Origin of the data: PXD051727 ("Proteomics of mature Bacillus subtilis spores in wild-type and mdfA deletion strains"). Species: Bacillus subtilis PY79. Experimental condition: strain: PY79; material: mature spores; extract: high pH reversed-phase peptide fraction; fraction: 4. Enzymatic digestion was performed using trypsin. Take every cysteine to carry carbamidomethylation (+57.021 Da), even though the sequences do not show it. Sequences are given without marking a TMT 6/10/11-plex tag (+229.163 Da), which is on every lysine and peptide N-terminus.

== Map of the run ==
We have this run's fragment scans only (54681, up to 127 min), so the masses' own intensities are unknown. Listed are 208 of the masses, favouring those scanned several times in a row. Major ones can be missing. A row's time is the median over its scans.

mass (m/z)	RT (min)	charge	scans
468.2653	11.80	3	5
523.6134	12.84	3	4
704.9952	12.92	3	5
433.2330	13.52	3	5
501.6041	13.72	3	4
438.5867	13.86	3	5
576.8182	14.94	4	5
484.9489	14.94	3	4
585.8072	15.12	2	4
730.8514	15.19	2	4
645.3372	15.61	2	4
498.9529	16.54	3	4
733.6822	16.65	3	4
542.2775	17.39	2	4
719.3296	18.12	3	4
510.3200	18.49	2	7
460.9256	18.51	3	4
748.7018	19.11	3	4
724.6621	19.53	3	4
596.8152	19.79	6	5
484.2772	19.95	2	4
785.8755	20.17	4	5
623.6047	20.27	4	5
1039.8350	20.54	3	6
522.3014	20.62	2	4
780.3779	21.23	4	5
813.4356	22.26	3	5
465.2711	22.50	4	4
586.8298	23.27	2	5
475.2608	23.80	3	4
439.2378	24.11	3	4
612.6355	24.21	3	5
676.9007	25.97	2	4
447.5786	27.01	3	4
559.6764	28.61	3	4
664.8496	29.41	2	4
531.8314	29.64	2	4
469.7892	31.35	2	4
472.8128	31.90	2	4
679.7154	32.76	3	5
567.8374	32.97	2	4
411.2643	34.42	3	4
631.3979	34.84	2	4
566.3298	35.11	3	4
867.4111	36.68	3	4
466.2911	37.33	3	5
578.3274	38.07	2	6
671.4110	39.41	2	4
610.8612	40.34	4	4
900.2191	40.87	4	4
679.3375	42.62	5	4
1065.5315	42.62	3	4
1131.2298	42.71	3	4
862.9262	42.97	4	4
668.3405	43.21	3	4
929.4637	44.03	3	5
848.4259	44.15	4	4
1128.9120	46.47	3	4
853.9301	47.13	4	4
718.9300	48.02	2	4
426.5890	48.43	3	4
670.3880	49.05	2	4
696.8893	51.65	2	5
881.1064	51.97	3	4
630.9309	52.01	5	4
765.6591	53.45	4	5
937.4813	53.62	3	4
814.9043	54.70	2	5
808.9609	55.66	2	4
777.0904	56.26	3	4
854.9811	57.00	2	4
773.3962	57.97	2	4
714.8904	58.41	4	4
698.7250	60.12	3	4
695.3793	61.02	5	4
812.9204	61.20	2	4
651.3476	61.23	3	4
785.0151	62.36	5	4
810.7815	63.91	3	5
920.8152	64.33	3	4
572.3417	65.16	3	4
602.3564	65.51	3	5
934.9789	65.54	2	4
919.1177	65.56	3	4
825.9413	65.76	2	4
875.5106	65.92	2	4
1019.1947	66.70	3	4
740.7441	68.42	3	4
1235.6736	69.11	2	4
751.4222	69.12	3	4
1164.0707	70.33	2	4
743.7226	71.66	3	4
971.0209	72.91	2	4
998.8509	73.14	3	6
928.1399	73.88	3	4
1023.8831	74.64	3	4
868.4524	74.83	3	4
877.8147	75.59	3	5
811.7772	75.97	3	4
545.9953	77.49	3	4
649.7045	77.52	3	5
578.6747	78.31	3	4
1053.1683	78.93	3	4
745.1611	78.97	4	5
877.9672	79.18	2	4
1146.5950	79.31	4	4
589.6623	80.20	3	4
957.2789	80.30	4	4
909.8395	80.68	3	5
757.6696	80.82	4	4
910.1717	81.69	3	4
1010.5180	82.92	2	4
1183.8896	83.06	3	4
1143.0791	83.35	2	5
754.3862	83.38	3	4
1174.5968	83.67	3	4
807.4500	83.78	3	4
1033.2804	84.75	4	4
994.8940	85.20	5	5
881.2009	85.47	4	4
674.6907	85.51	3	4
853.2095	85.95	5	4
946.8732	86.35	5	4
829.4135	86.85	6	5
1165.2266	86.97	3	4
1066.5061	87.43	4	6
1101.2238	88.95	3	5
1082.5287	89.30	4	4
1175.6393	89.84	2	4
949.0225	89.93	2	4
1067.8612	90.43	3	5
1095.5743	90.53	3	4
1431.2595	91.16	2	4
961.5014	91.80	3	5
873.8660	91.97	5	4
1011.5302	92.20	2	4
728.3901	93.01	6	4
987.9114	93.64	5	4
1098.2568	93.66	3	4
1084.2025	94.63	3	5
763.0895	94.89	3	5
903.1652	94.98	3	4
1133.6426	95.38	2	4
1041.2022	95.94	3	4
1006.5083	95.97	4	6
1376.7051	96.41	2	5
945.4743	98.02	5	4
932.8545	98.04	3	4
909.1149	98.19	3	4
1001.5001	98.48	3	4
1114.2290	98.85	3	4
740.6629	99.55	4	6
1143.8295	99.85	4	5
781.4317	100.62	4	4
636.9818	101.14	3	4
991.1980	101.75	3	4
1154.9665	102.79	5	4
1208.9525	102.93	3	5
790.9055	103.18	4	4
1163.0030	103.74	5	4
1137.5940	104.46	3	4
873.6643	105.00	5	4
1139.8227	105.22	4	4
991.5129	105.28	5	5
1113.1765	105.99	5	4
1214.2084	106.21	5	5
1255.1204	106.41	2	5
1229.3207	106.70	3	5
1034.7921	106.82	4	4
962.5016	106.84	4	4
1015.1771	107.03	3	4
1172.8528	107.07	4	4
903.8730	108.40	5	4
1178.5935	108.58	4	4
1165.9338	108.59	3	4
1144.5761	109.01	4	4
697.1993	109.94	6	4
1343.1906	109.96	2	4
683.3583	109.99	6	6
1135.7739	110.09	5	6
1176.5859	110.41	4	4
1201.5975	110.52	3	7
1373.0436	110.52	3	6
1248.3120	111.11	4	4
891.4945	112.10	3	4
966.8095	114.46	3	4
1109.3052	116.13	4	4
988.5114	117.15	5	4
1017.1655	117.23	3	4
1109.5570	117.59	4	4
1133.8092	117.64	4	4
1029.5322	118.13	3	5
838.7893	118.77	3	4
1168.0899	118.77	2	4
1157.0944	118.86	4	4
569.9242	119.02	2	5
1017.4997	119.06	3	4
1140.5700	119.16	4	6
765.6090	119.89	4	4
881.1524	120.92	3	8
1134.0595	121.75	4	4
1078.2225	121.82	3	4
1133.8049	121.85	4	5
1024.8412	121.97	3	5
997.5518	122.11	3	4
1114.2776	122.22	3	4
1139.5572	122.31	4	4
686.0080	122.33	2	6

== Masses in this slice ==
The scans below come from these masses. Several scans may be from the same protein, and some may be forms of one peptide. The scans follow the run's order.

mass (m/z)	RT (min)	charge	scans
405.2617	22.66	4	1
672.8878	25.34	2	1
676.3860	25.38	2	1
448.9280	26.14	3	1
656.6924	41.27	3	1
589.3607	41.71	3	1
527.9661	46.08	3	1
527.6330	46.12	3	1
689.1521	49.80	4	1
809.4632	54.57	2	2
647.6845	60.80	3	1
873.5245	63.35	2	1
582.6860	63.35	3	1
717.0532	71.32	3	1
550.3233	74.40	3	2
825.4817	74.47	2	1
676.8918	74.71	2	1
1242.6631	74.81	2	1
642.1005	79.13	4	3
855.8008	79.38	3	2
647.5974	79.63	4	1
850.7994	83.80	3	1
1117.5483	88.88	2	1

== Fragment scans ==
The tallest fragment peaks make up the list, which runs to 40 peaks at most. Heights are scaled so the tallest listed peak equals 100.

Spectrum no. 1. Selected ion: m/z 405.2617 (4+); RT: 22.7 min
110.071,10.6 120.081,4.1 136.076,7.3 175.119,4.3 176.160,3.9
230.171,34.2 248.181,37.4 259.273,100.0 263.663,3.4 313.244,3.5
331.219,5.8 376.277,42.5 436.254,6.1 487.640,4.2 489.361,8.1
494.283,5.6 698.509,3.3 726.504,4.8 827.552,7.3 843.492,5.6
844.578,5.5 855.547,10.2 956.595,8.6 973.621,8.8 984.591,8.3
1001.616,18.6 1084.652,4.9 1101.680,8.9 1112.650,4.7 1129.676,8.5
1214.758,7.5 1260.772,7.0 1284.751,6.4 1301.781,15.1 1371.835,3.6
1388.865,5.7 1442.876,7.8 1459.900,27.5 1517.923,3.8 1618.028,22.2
Fragment annotation: 230.171 is cleaved tag | 376.277 is y1 | 489.361 is y2 | 726.504 is b2-NH3 | 844.578 is a3 | 855.547 is b3-NH3 | 973.621 is a4 | 984.591 is b4-NH3 | 1001.616 is b4 | 1101.680 is a5 | 1112.650 is b5-NH3 | 1129.676 is b5 | 1618.028 is precursor
Match: KREEQLK 0.98
Source protein: Uncharacterized acyl--CoA ligase YtcI (ytcI, C0SPB0)

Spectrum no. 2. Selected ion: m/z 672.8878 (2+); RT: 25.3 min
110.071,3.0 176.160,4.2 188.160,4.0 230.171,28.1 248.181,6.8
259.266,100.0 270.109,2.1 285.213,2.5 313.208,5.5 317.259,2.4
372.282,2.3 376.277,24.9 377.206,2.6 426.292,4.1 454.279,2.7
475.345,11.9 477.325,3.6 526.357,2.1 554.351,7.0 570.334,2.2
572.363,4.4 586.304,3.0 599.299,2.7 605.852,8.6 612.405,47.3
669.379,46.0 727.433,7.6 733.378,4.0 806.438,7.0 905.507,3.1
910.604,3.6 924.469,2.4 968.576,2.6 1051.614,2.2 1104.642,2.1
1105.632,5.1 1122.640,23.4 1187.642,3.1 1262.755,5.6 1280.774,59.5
Fragment annotation: 110.071 is imm(H) | 230.171 is cleaved tag | 376.277 is y1 | 377.206 is b1 | 426.292 is b2-CH4SO | 475.345 is y2 | 554.351 is b3-CH4SO | 612.405 is y3 | 669.379 is b4-CH4SO | 727.433 is y4 | 733.378 is b4 | 806.438 is b5-CH4SO | 905.507 is b6-CH4SO | 968.576 is y6
Match: M[Oxidation]LQN[Deamidated]HVK 0.99
Source protein: Uncharacterized acyl--CoA ligase YtcI (ytcI, C0SPB0)

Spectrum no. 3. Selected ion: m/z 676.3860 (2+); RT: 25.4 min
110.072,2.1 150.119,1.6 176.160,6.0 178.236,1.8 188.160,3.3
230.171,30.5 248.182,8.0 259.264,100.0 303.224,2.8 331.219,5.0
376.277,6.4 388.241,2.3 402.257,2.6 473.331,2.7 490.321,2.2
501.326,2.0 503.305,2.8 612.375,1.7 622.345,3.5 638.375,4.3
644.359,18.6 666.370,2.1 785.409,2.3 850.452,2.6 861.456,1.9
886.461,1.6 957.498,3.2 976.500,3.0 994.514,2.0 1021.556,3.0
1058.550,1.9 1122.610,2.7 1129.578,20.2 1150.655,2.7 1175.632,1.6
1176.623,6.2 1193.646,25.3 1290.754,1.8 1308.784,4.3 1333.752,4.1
Fragment annotation: -
Match: none found

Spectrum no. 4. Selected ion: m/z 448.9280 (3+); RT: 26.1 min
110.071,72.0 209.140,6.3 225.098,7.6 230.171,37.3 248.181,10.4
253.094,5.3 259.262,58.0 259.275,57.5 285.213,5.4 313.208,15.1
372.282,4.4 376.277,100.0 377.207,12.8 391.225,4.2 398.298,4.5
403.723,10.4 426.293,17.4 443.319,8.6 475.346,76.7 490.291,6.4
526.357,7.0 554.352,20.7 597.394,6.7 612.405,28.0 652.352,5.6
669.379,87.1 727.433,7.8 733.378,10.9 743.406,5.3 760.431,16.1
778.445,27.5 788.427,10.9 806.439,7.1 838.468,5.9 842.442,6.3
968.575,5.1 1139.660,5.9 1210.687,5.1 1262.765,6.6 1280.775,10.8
Same neutral mass as scan 2, at another charge. Shared peaks include scan 2's b1, b4, y1, y2, y3, y4 and y6.
Fragment annotation: 110.071 is imm(H) | 225.098 is internal N[Deamidated]H-CO | 230.171 is cleaved tag | 253.094 is internal N[Deamidated]H | 376.277 is y1 | 377.207 is b1 | 426.293 is b2-CH4SO | 475.346 is y2 | 490.291 is b2 | 554.352 is b3-CH4SO | 612.405 is y3 | 669.379 is b4-CH4SO | 727.433 is y4 | 733.378 is b4 | 806.439 is b5-CH4SO | 838.468 is y5-NH3 | 968.575 is y6
Match: M[Oxidation]LQN[Deamidated]HVK 0.99
Source protein: Uncharacterized acyl--CoA ligase YtcI (ytcI, C0SPB0)

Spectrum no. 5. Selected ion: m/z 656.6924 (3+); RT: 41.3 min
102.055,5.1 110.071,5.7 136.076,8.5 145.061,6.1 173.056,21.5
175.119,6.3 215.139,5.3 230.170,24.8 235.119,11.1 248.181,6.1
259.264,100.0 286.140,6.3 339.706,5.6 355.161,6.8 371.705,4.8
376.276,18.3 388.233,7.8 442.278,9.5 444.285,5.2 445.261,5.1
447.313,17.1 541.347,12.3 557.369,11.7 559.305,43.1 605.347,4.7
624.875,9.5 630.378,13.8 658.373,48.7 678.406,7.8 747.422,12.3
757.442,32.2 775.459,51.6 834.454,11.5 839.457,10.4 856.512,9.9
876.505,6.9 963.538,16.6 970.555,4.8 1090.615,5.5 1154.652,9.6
Fragment annotation: 102.055 is imm(E) | 136.076 is imm(Y) | 230.170 is cleaved tag | 376.276 is y1 | 445.261 is b3 | 447.313 is y2 | 559.305 is b4 | 630.378 is a5 | 658.373 is b5 | 747.422 is y5 | 757.442 is b6 | 834.454 is y6 | 856.512 is b7 | 970.555 is b8
Match: SGANVVVNYSGNEAK with an M+1 precursor 0.99
Source protein: 3-oxoacyl-[acyl-carrier-protein] reductase FabG (fabG, P51831)

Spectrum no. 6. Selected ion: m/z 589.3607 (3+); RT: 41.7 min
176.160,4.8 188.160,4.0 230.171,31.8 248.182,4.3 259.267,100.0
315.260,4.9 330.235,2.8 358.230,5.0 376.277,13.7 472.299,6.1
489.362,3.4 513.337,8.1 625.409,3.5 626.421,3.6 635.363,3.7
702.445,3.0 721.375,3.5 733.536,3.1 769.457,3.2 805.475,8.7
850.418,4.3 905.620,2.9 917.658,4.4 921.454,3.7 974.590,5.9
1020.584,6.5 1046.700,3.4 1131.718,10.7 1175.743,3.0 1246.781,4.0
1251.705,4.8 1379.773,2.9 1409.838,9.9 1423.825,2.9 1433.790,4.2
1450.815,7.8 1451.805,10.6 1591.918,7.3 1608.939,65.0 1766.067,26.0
Fragment annotation: 230.171 is cleaved tag | 315.260 is a1 | 376.277 is y1 | 472.299 is b2 | 635.363 is b3 | 733.536 is y2 | 905.620 is y4 | 1131.718 is y6 | 1423.825 is y8 | 1766.067 is precursor
Match: IEYPEATKK 0.90
Source protein: Cyclic-di-AMP phosphodiesterase PgpH (pgpH, P46344)

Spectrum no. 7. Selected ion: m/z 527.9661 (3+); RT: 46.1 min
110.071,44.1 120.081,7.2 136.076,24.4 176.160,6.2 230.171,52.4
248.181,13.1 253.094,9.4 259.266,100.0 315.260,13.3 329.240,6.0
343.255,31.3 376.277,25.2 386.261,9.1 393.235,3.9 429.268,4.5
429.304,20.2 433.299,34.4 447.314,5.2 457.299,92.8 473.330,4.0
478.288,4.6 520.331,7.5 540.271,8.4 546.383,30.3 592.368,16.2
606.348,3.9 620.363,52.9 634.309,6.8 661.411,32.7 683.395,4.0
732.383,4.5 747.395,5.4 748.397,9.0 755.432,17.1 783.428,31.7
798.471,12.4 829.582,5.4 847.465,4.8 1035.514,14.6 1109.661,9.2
Fragment annotation: 110.071 is imm(H) | 136.076 is imm(Y) | 230.171 is cleaved tag | 253.094 is internal HD | 329.240 is b1 | 376.277 is y1 | 386.261 is b2 | 429.304 is a3 | 433.299 is y2 | 457.299 is b3 | 546.383 is y3 | 592.368 is a4 | 620.363 is b4 | 661.411 is y4 | 755.432 is a5 | 783.428 is b5 | 798.471 is y5 | 1035.514 is b7
Match: VGAYYHDLGK with an M+1 precursor 0.99
Source protein: Cyclic-di-AMP phosphodiesterase PgpH (pgpH, P46344)

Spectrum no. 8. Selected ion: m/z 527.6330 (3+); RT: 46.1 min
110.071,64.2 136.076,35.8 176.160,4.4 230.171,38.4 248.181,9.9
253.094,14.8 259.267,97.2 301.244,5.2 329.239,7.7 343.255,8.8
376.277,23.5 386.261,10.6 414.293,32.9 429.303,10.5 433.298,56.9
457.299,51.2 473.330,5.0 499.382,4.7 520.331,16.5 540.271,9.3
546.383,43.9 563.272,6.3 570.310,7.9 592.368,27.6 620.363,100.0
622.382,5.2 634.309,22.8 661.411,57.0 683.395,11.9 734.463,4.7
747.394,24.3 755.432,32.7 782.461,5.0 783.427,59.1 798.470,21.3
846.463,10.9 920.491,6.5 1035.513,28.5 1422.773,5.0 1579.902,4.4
Fragment annotation: 110.071 is imm(H) | 136.076 is imm(Y) | 230.171 is cleaved tag | 253.094 is internal HD | 301.244 is a1 | 329.239 is b1 | 376.277 is y1 | 386.261 is b2 | 429.303 is a3 | 433.298 is y2 | 457.299 is b3 | 546.383 is y3 | 592.368 is a4 | 620.363 is b4 | 661.411 is y4 | 755.432 is a5 | 783.427 is b5 | 798.470 is y5 | 920.491 is b6 | 1035.513 is b7
Match: VGAYYHDLGK 0.99
Source protein: Cyclic-di-AMP phosphodiesterase PgpH (pgpH, P46344)

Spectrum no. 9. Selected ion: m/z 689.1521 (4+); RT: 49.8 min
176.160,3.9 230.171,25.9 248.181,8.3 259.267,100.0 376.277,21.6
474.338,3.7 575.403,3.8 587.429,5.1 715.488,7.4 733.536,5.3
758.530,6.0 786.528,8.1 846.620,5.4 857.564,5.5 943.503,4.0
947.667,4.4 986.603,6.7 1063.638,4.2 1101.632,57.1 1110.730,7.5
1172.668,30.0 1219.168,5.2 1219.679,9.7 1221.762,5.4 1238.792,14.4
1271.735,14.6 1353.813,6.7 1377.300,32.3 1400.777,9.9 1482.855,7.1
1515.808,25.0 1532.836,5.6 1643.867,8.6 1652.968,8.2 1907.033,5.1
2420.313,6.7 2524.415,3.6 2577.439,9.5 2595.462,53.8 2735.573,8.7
Fragment annotation: 230.171 is cleaved tag | 376.277 is y1 | 474.338 is y4^2+ | 587.429 is b1 | 715.488 is b2 | 733.536 is y2 | 758.530 is a3 | 786.528 is b3 | 846.620 is y3 | 857.564 is b4 | 947.667 is y4 | 986.603 is b5 | 1101.632 is b6 | 1110.730 is y5 | 1172.668 is b7 | 1221.762 is y6-NH3 | 1238.792 is y6 | 1271.735 is b8 | 1353.813 is y7 | 1377.300 is precursor^2+ | 1400.777 is b9 | 1482.855 is y8 | 1515.808 is b10 | 1643.867 is b11 | 1652.968 is y10
Match: KQAAEDAVEDQYTLKK 0.99
Source protein: Cyclic-di-AMP phosphodiesterase PgpH (pgpH, P46344)

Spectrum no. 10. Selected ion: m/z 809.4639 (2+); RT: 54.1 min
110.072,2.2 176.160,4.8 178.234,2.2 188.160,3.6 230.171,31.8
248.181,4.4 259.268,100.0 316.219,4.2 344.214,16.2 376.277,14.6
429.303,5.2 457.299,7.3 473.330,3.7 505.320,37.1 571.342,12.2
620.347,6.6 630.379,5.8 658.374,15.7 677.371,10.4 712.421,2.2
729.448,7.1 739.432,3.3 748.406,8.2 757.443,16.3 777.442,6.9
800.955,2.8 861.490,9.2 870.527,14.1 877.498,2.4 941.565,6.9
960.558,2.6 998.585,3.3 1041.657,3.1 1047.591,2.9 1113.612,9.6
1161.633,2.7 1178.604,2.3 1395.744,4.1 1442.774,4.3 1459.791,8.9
Fragment annotation: 230.171 is cleaved tag | 376.277 is y1 | 505.320 is y2 | 748.406 is y4 | 800.955 is precursor-NH3^2+ | 861.490 is y5 | 1113.612 is b8
Match: DGEILLNEEK 0.60
Source protein: Putative ATP binding protein of ABC transporter (potA, W6AP08), if the peptide is right

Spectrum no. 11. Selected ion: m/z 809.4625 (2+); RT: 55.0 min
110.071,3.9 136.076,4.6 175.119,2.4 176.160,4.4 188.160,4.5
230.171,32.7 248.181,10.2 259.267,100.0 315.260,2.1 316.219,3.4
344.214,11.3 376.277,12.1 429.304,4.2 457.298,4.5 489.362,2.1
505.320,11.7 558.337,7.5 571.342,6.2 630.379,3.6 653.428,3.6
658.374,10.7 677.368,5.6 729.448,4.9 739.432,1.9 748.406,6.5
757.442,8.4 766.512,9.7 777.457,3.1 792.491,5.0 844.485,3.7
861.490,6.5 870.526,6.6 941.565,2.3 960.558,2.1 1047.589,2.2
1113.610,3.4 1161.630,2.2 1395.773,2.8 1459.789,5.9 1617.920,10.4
Fragment annotation: 230.171 is cleaved tag | 376.277 is y1 | 505.320 is y2 | 748.406 is y4 | 861.490 is y5 | 1113.610 is b8 | 1617.920 is precursor
Match: DGEILLNEEK 0.75
Source protein: Putative ATP binding protein of ABC transporter (potA, W6AP08), if the peptide is right

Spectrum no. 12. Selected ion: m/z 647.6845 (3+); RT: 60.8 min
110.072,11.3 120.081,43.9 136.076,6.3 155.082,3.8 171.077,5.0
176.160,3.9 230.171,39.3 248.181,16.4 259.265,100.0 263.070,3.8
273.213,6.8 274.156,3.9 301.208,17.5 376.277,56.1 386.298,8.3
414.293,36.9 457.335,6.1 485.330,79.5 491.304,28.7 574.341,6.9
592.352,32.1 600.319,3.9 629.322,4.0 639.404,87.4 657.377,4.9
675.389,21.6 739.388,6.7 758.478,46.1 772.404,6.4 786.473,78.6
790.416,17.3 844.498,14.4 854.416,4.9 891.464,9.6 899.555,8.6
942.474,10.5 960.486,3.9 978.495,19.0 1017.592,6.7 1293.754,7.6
Fragment annotation: 120.081 is imm(F) | 155.082 is internal PG | 230.171 is cleaved tag | 263.070 is internal DM[Oxidation] | 273.213 is a1 | 301.208 is b1 | 376.277 is y1 | 386.298 is a2 | 414.293 is b2 | 457.335 is a3 | 485.330 is b3 | 491.304 is y2 | 574.341 is y3-H2O | 592.352 is y3 | 639.404 is b5 | 675.389 is y4-CH4SO | 739.388 is y4 | 758.478 is a6 | 786.473 is b6 | 790.416 is y5-CH4SO | 854.416 is y5 | 891.464 is y6-CH4SO | 899.555 is b7 | 978.495 is y7-CH4SO
Match: AIAPGFISTDM[Oxidation]TDK 0.99
Source protein: 3-oxoacyl-[acyl-carrier-protein] reductase FabG (fabG, P51831)

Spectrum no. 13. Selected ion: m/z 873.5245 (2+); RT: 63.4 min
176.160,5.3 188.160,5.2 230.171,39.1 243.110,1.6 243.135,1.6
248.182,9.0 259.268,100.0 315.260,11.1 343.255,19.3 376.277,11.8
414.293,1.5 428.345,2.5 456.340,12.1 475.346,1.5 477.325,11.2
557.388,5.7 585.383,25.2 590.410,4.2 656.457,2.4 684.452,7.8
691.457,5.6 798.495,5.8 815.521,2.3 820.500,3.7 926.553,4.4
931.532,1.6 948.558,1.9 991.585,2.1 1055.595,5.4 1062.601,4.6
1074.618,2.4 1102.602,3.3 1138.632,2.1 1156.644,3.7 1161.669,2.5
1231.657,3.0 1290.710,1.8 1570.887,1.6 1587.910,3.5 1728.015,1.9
Fragment annotation: 230.171 is cleaved tag | 243.110 is internal NQ | 243.135 is internal LE | 315.260 is a1 | 343.255 is b1 | 376.277 is y1 | 428.345 is a2 | 456.340 is b2 | 477.325 is y2 | 557.388 is a3 | 585.383 is b3 | 590.410 is y3 | 656.457 is a4 | 684.452 is b4 | 691.457 is y4 | 798.495 is b5 | 820.500 is y5 | 926.553 is b6 | 931.532 is y6-NH3 | 948.558 is y6 | 1055.595 is b7 | 1062.601 is y7 | 1138.632 is b8-H2O | 1156.644 is b8 | 1161.669 is y8 | 1290.710 is y9
Match: LLEVNQETITK 0.99
Source protein: UPF0637 protein YktB (yktB, Q45498)

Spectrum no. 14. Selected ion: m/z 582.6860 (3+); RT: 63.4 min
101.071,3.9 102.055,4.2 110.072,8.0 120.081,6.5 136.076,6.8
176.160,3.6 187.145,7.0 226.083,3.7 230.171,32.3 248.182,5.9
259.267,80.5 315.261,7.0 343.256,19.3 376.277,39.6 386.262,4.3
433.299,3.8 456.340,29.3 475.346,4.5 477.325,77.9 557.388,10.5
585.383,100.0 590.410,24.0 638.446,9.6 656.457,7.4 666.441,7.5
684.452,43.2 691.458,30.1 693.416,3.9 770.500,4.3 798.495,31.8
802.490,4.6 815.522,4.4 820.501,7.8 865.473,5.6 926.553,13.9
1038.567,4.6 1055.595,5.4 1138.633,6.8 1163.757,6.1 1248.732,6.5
Same neutral mass as scan 13, in a different charge state and at about the same time. Recurring here: that scan's b5, b6, b7, y1, y2, y3, y4 and y5.
Fragment annotation: 101.071 is imm(Q) | 102.055 is imm(E) | 230.171 is cleaved tag | 315.261 is a1 | 343.256 is b1 | 376.277 is y1 | 456.340 is b2 | 477.325 is y2 | 557.388 is a3 | 585.383 is b3 | 590.410 is y3 | 656.457 is a4 | 666.441 is b4-H2O | 684.452 is b4 | 691.458 is y4 | 770.500 is a5 | 798.495 is b5 | 802.490 is y5-H2O | 820.501 is y5 | 926.553 is b6 | 1038.567 is b7-NH3 | 1055.595 is b7 | 1138.633 is b8-H2O
Match: LLEVNQETITK 0.99
Source protein: UPF0637 protein YktB (yktB, Q45498)

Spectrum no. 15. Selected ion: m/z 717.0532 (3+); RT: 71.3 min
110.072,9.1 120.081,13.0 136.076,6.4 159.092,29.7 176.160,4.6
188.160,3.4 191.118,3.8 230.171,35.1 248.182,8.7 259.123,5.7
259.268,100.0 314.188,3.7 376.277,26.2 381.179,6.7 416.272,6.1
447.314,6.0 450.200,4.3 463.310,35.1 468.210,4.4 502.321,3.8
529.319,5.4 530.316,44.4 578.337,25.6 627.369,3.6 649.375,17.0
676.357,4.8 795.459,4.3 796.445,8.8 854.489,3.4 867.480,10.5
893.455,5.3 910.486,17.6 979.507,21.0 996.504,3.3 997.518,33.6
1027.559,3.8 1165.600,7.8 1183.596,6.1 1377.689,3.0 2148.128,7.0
Fragment annotation: 120.081 is imm(F) | 159.092 is imm(W) | 230.171 is cleaved tag | 376.277 is y1 | 381.179 is internal PPAD | 416.272 is b2 | 463.310 is y2 | 468.210 is internal PPADS | 502.321 is a3 | 530.316 is b3 | 578.337 is y3 | 627.369 is b4 | 649.375 is y4 | 795.459 is b6 | 796.445 is y5 | 867.480 is y6 | 893.455 is b7-NH3 | 910.486 is b7 | 979.507 is b8-H2O | 997.518 is b8 | 1183.596 is b9
Match: SVNPPADSWVAFAN[Deamidated]SK 0.99
Source protein: UPF0637 protein YktB (yktB, Q45498)

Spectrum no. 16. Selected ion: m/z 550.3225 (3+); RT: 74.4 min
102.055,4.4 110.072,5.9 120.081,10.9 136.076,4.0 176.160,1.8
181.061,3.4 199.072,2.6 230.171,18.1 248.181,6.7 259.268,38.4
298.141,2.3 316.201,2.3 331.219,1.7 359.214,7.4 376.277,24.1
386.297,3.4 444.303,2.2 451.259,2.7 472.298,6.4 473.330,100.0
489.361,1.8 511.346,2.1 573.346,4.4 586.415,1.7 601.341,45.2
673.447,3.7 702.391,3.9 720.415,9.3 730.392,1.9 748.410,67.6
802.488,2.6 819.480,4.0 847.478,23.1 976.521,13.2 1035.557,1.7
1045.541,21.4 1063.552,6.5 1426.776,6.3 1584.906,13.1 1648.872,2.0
Fragment annotation: 102.055 is imm(E) | 120.081 is imm(F) | 230.171 is cleaved tag | 331.219 is a1 | 359.214 is b1 | 376.277 is y1 | 444.303 is a2 | 472.298 is b2 | 473.330 is y2 | 573.346 is a3 | 586.415 is y3 | 601.341 is b3 | 673.447 is y4 | 720.415 is a4 | 730.392 is b4-H2O | 748.410 is b4 | 802.488 is y5 | 819.480 is a5 | 847.478 is b5 | 976.521 is b6 | 1035.557 is a7 | 1045.541 is b7-H2O | 1063.552 is b7
Match: EIEFVESLPK 0.99
Source protein: Uncharacterized acyl--CoA ligase YtcI (ytcI, C0SPB0)

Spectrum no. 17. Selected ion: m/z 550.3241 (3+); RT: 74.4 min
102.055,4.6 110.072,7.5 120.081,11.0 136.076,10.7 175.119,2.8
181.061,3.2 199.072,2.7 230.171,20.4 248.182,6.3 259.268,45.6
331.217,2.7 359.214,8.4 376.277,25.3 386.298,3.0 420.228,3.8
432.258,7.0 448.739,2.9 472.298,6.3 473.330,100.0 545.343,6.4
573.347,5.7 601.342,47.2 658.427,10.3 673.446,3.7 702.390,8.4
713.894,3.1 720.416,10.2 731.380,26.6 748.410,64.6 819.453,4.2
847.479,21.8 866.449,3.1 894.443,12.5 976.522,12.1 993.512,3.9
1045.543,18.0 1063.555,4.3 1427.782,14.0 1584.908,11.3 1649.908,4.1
The same precursor as scan 16 and at about the same time. The peaks in common include scan 16's b3, b4, b5, b6, b7, y1, y2 and y4.
Fragment annotation: 102.055 is imm(E) | 120.081 is imm(F) | 230.171 is cleaved tag | 331.217 is a1 | 359.214 is b1 | 376.277 is y1 | 472.298 is b2 | 473.330 is y2 | 573.347 is a3 | 601.342 is b3 | 673.446 is y4 | 720.416 is a4 | 748.410 is b4 | 847.479 is b5 | 976.522 is b6 | 1045.543 is b7-H2O | 1063.555 is b7
Match: EIEFVESLPK 0.99
Source protein: Uncharacterized acyl--CoA ligase YtcI (ytcI, C0SPB0)
Likely co-fragmented peptide: TVDADYVLITVGR [z=3] - 175.119 is y1 | 432.258 is y4 | 545.343 is y5 | 658.427 is y6 | 731.380 is b5 | 894.443 is b6 | 993.512 is b7

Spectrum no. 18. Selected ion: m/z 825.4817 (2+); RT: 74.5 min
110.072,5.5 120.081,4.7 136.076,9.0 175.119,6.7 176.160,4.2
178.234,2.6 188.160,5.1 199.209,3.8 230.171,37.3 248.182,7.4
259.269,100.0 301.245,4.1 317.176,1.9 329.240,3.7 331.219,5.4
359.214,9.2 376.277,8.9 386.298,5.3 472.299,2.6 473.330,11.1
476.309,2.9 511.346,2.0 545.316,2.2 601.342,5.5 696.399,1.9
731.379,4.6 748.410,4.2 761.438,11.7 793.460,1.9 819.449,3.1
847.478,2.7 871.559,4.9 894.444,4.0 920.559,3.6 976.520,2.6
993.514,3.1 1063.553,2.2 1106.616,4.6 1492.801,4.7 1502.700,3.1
Fragment annotation: 120.081 is imm(F) | 230.171 is cleaved tag | 331.219 is a1 | 359.214 is b1 | 376.277 is y1 | 472.299 is b2 | 473.330 is y2 | 601.342 is b3 | 748.410 is b4 | 847.478 is b5 | 976.520 is b6 | 1063.553 is b7
Match: EIEFVESLPK with an M+1 precursor 0.99
Source protein: Uncharacterized acyl--CoA ligase YtcI (ytcI, C0SPB0)

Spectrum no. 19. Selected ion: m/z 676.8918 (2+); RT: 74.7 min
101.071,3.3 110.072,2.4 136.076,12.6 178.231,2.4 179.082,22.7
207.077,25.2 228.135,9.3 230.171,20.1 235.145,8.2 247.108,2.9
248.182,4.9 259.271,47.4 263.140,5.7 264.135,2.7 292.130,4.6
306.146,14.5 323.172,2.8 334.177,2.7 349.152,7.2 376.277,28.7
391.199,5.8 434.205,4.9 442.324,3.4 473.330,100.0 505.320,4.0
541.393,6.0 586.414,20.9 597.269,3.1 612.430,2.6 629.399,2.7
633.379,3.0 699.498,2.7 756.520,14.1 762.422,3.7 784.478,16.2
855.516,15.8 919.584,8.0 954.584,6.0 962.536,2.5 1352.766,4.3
Fragment annotation: -
Match: no reliable match

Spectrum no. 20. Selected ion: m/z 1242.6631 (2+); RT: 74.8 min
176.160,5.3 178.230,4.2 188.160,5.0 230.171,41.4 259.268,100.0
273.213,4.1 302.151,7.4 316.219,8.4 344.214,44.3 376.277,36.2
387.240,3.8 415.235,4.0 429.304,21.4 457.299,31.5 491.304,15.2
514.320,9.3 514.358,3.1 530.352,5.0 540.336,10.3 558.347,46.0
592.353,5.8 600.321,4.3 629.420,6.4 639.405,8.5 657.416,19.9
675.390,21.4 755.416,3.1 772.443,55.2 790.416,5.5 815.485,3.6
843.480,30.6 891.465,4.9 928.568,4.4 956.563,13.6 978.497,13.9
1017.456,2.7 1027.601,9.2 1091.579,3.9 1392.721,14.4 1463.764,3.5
Fragment annotation: 230.171 is cleaved tag | 302.151 is internal PGF | 316.219 is a1 | 344.214 is b1 | 376.277 is y1 | 415.235 is internal PGFI | 429.304 is a2 | 457.299 is b2 | 491.304 is y2 | 530.352 is a3 | 540.336 is b3-H2O | 558.347 is b3 | 592.353 is y3 | 629.420 is a4 | 639.405 is b4-H2O | 657.416 is b4 | 675.390 is y4-CH4SO | 755.416 is b5-NH3 | 772.443 is b5 | 790.416 is y5-CH4SO | 815.485 is a6 | 843.480 is b6 | 891.465 is y6-CH4SO | 928.568 is a7 | 956.563 is b7 | 978.497 is y7-CH4SO | 1027.601 is b8 | 1091.579 is y8-CH4SO | 1392.721 is y11-CH4SO | 1463.764 is y12-CH4SO
Match: NITVN[Deamidated]AIAPGFISTDM[Oxidation]TDK with an M+1 precursor 0.80
Source protein: 3-oxoacyl-[acyl-carrier-protein] reductase FabG (fabG, P51831), if the peptide is right

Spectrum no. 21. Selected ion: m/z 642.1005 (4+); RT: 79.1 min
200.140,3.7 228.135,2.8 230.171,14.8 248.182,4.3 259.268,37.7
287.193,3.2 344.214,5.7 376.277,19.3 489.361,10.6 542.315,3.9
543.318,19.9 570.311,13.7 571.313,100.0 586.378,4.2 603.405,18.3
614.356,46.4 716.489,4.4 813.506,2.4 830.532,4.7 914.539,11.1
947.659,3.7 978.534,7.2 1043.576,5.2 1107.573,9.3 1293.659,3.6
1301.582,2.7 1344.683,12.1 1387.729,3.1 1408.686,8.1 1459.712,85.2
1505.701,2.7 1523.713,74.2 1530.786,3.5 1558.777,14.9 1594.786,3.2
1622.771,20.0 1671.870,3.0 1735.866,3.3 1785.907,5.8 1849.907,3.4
Fragment annotation: 230.171 is cleaved tag | 376.277 is y1 | 489.361 is y2 | 586.378 is y3-NH3 | 603.405 is y3 | 716.489 is y4 | 813.506 is y5-NH3 | 830.532 is y5 | 914.539 is b4-CH4SO | 978.534 is b4 | 1043.576 is b5-CH4SO | 1107.573 is b5 | 1293.659 is b6 | 1344.683 is b7-CH4SO | 1408.686 is b7 | 1459.712 is b8-CH4SO | 1505.701 is b8-H2O | 1523.713 is b8 | 1558.777 is b9-CH4SO | 1594.786 is a9 | 1622.771 is b9 | 1671.870 is b10-CH4SO | 1735.866 is b10 | 1785.907 is b11-CH4SO | 1849.907 is b11
Match: M[Oxidation]KEDEWDDVININLK 0.99
Source protein: 3-oxoacyl-[acyl-carrier-protein] reductase FabG (fabG, P51831)

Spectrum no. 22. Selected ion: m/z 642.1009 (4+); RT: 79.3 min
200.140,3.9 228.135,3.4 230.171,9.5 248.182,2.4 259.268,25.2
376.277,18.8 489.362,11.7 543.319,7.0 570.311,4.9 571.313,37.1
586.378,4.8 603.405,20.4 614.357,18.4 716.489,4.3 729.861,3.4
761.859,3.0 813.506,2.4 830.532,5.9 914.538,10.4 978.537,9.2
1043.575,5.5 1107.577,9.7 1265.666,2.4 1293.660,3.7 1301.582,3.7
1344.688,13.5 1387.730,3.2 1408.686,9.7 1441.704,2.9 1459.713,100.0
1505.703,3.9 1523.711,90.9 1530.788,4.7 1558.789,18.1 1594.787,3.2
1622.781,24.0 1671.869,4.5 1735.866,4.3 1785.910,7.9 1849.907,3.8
The same precursor as scan 21 and at about the same time. Recurring here: that scan's b9, b10, b11, y1, y2, y3, y4 and y5.
Fragment annotation: 200.140 is internal IN-CO | 228.135 is internal IN | 230.171 is cleaved tag | 376.277 is y1 | 489.362 is y2 | 586.378 is y3-NH3 | 603.405 is y3 | 716.489 is y4 | 813.506 is y5-NH3 | 830.532 is y5 | 914.538 is b4-CH4SO | 978.537 is b4 | 1043.575 is b5-CH4SO | 1107.577 is b5 | 1265.666 is a6 | 1293.660 is b6 | 1344.688 is b7-CH4SO | 1408.686 is b7 | 1459.713 is b8-CH4SO | 1505.703 is b8-H2O | 1523.711 is b8 | 1558.789 is b9-CH4SO | 1594.787 is a9 | 1622.781 is b9 | 1671.869 is b10-CH4SO | 1735.866 is b10 | 1785.910 is b11-CH4SO | 1849.907 is b11
Match: M[Oxidation]KEDEWDDVININLK 0.99
Source protein: 3-oxoacyl-[acyl-carrier-protein] reductase FabG (fabG, P51831)

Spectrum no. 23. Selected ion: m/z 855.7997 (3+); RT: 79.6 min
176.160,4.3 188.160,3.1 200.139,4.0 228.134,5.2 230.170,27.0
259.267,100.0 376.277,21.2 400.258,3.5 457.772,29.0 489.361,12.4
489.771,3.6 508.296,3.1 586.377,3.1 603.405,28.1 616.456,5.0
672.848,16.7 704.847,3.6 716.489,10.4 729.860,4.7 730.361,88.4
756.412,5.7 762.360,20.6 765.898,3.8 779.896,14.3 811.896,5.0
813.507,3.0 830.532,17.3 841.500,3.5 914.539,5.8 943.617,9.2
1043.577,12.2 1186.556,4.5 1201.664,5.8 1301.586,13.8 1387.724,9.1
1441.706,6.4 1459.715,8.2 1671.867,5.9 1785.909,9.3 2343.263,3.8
The same neutral mass as scan 22, at another charge and at about the same time. Recurring here: scan 22's y1, y2, y3, y4 and y5.
Fragment annotation: 230.170 is cleaved tag | 376.277 is y1 | 489.361 is y2 | 489.771 is b4^2+ | 586.377 is y3-NH3 | 603.405 is y3 | 704.847 is b7^2+ | 716.489 is y4 | 762.360 is b8^2+ | 811.896 is b9^2+ | 813.507 is y5-NH3 | 830.532 is y5 | 914.539 is b4-CH4SO | 943.617 is y6 | 1043.577 is b5-CH4SO | 1459.715 is b8-CH4SO | 1671.867 is b10-CH4SO | 1785.909 is b11-CH4SO
Match: M[Oxidation]KEDEWDDVININLK 0.99
Source protein: 3-oxoacyl-[acyl-carrier-protein] reductase FabG (fabG, P51831)

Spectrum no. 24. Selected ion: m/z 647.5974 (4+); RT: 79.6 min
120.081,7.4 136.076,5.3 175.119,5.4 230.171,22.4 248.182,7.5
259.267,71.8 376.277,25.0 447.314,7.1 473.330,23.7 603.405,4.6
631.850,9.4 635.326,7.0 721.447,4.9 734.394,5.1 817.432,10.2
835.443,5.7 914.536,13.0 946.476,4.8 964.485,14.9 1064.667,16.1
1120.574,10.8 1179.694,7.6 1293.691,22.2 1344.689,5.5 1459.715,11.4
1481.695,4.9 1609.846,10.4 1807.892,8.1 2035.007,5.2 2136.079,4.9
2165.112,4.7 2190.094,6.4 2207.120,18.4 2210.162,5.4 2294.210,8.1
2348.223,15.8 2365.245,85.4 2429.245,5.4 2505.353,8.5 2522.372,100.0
Fragment annotation: 230.171 is cleaved tag | 376.277 is y1 | 603.405 is y3 | 914.536 is b4-CH4SO | 1179.694 is y8 | 1344.689 is b7-CH4SO | 1481.695 is b8-CH4SO | 1609.846 is y11 | 1807.892 is b11-CH4SO | 2035.007 is b13-CH4SO
Match: M[Oxidation]KEDEWDDVININLK, carrying a sodium ion in place of a proton (+21.982 Da) at an undetermined site 0.35
Source protein: 3-oxoacyl-[acyl-carrier-protein] reductase FabG (fabG, P51831), if the peptide is right

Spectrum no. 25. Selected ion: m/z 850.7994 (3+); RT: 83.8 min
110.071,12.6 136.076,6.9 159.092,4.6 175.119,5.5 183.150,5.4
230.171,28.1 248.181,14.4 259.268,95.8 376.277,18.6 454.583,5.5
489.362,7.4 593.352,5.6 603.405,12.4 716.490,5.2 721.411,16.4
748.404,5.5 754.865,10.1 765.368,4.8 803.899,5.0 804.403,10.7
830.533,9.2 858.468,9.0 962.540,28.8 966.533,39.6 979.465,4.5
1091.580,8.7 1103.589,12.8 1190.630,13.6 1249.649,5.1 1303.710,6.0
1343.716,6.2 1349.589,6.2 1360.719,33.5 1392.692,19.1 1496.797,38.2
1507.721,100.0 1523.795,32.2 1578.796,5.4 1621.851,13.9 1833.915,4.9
Fragment annotation: 159.092 is imm(W) | 230.171 is cleaved tag | 376.277 is y1 | 489.362 is y2 | 603.405 is y3 | 716.490 is y4 | 803.899 is b9^2+ | 804.403 is b9^2+ iso1 | 830.533 is y5 | 962.540 is b4 | 1091.580 is b5 | 1392.692 is b7 | 1507.721 is b8 | 1833.915 is b11
Match: MKEDEWDDVININLK with an M+1 precursor 0.99
Source protein: 3-oxoacyl-[acyl-carrier-protein] reductase FabG (fabG, P51831)

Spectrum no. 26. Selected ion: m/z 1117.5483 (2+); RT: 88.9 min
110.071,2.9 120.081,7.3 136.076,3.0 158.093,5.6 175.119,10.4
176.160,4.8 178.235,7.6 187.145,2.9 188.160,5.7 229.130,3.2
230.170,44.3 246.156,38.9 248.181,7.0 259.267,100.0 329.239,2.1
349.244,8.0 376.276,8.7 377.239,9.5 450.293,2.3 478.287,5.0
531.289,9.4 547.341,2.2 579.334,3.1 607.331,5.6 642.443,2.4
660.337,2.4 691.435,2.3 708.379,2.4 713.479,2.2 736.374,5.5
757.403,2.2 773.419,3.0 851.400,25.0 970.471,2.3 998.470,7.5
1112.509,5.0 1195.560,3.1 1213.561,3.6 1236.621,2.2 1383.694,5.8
Fragment annotation: 120.081 is imm(F) | 158.093 is y1-NH3 | 175.119 is y1 | 229.130 is y2-NH3 | 230.170 is cleaved tag | 246.156 is y2 | 349.244 is a1 | 377.239 is b1 | 450.293 is a2 | 478.287 is b2 | 531.289 is y5 | 579.334 is a3 | 607.331 is b3 | 660.337 is y6 | 708.379 is a4 | 736.374 is b4 | 773.419 is y7 | 851.400 is b5 | 970.471 is a6 | 998.470 is b6 | 1112.509 is b7 | 1195.560 is b8-H2O | 1213.561 is b8 | 1236.621 is y11 | 1383.694 is y12
Match: FTEEDFNTFTIEGLDAR 0.99
Source protein: UPF0637 protein YktB (yktB, Q45498)

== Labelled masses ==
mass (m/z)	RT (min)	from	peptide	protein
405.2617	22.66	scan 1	KREEQLK	ytcI
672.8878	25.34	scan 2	M[Oxidation]LQN[Deamidated]HVK	ytcI
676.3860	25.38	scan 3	unlabelled	-
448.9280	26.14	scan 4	M[Oxidation]LQN[Deamidated]HVK	ytcI
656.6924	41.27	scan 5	SGANVVVNYSGNEAK with an M+1 precursor	fabG
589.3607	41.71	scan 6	IEYPEATKK	pgpH
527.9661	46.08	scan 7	VGAYYHDLGK with an M+1 precursor	pgpH
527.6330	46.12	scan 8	VGAYYHDLGK	pgpH
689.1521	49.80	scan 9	KQAAEDAVEDQYTLKK	pgpH
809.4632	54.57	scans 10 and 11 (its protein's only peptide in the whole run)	DGEILLNEEK (uncertain)	potA, if the peptide is right (rests on one peptide)
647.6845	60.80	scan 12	AIAPGFISTDM[Oxidation]TDK	fabG
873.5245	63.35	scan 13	LLEVNQETITK	yktB
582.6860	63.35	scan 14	LLEVNQETITK	yktB
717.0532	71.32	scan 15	SVNPPADSWVAFAN[Deamidated]SK	yktB
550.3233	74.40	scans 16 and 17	EIEFVESLPK	ytcI
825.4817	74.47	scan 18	EIEFVESLPK with an M+1 precursor	ytcI
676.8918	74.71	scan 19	unlabelled	-
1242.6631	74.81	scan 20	NITVN[Deamidated]AIAPGFISTDM[Oxidation]TDK with an M+1 precursor (uncertain)	fabG, if the peptide is right
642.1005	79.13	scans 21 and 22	M[Oxidation]KEDEWDDVININLK	fabG
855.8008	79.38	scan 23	M[Oxidation]KEDEWDDVININLK	fabG
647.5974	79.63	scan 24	M[Oxidation]KEDEWDDVININLK and a sodium ion in place of a proton (+21.982 Da), position not fixed by the fragments (only a guess)	fabG, if the peptide is right
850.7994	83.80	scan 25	MKEDEWDDVININLK with an M+1 precursor	fabG
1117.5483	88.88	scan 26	FTEEDFNTFTIEGLDAR	yktB

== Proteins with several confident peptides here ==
- Scans 1, 2, 4, 16, 17 and 18: 3 peptides of Uncharacterized acyl--CoA ligase YtcI (ytcI, C0SPB0). These scans cover residues 479-485, 496-505 and 518-524 of its 529 residues.
- Scans 5, 12, 21, 22, 23 and 25: 3 peptides of 3-oxoacyl-[acyl-carrier-protein] reductase FabG (fabG, P51831). These scans cover residues 27-41, 101-115 and 181-194 of its 246 residues. Scans 20 and 24 may belong here too.
- Scans 6, 7, 8 and 9: 3 peptides of Cyclic-di-AMP phosphodiesterase PgpH (pgpH, P46344). These scans cover residues 77-92, 528-537 and 701-709 of its 711 residues.
- Scans 13, 14, 15 and 26: 3 peptides of UPF0637 protein YktB (yktB, Q45498). These scans cover residues 6-22, 64-79 and 116-126 of its 212 residues.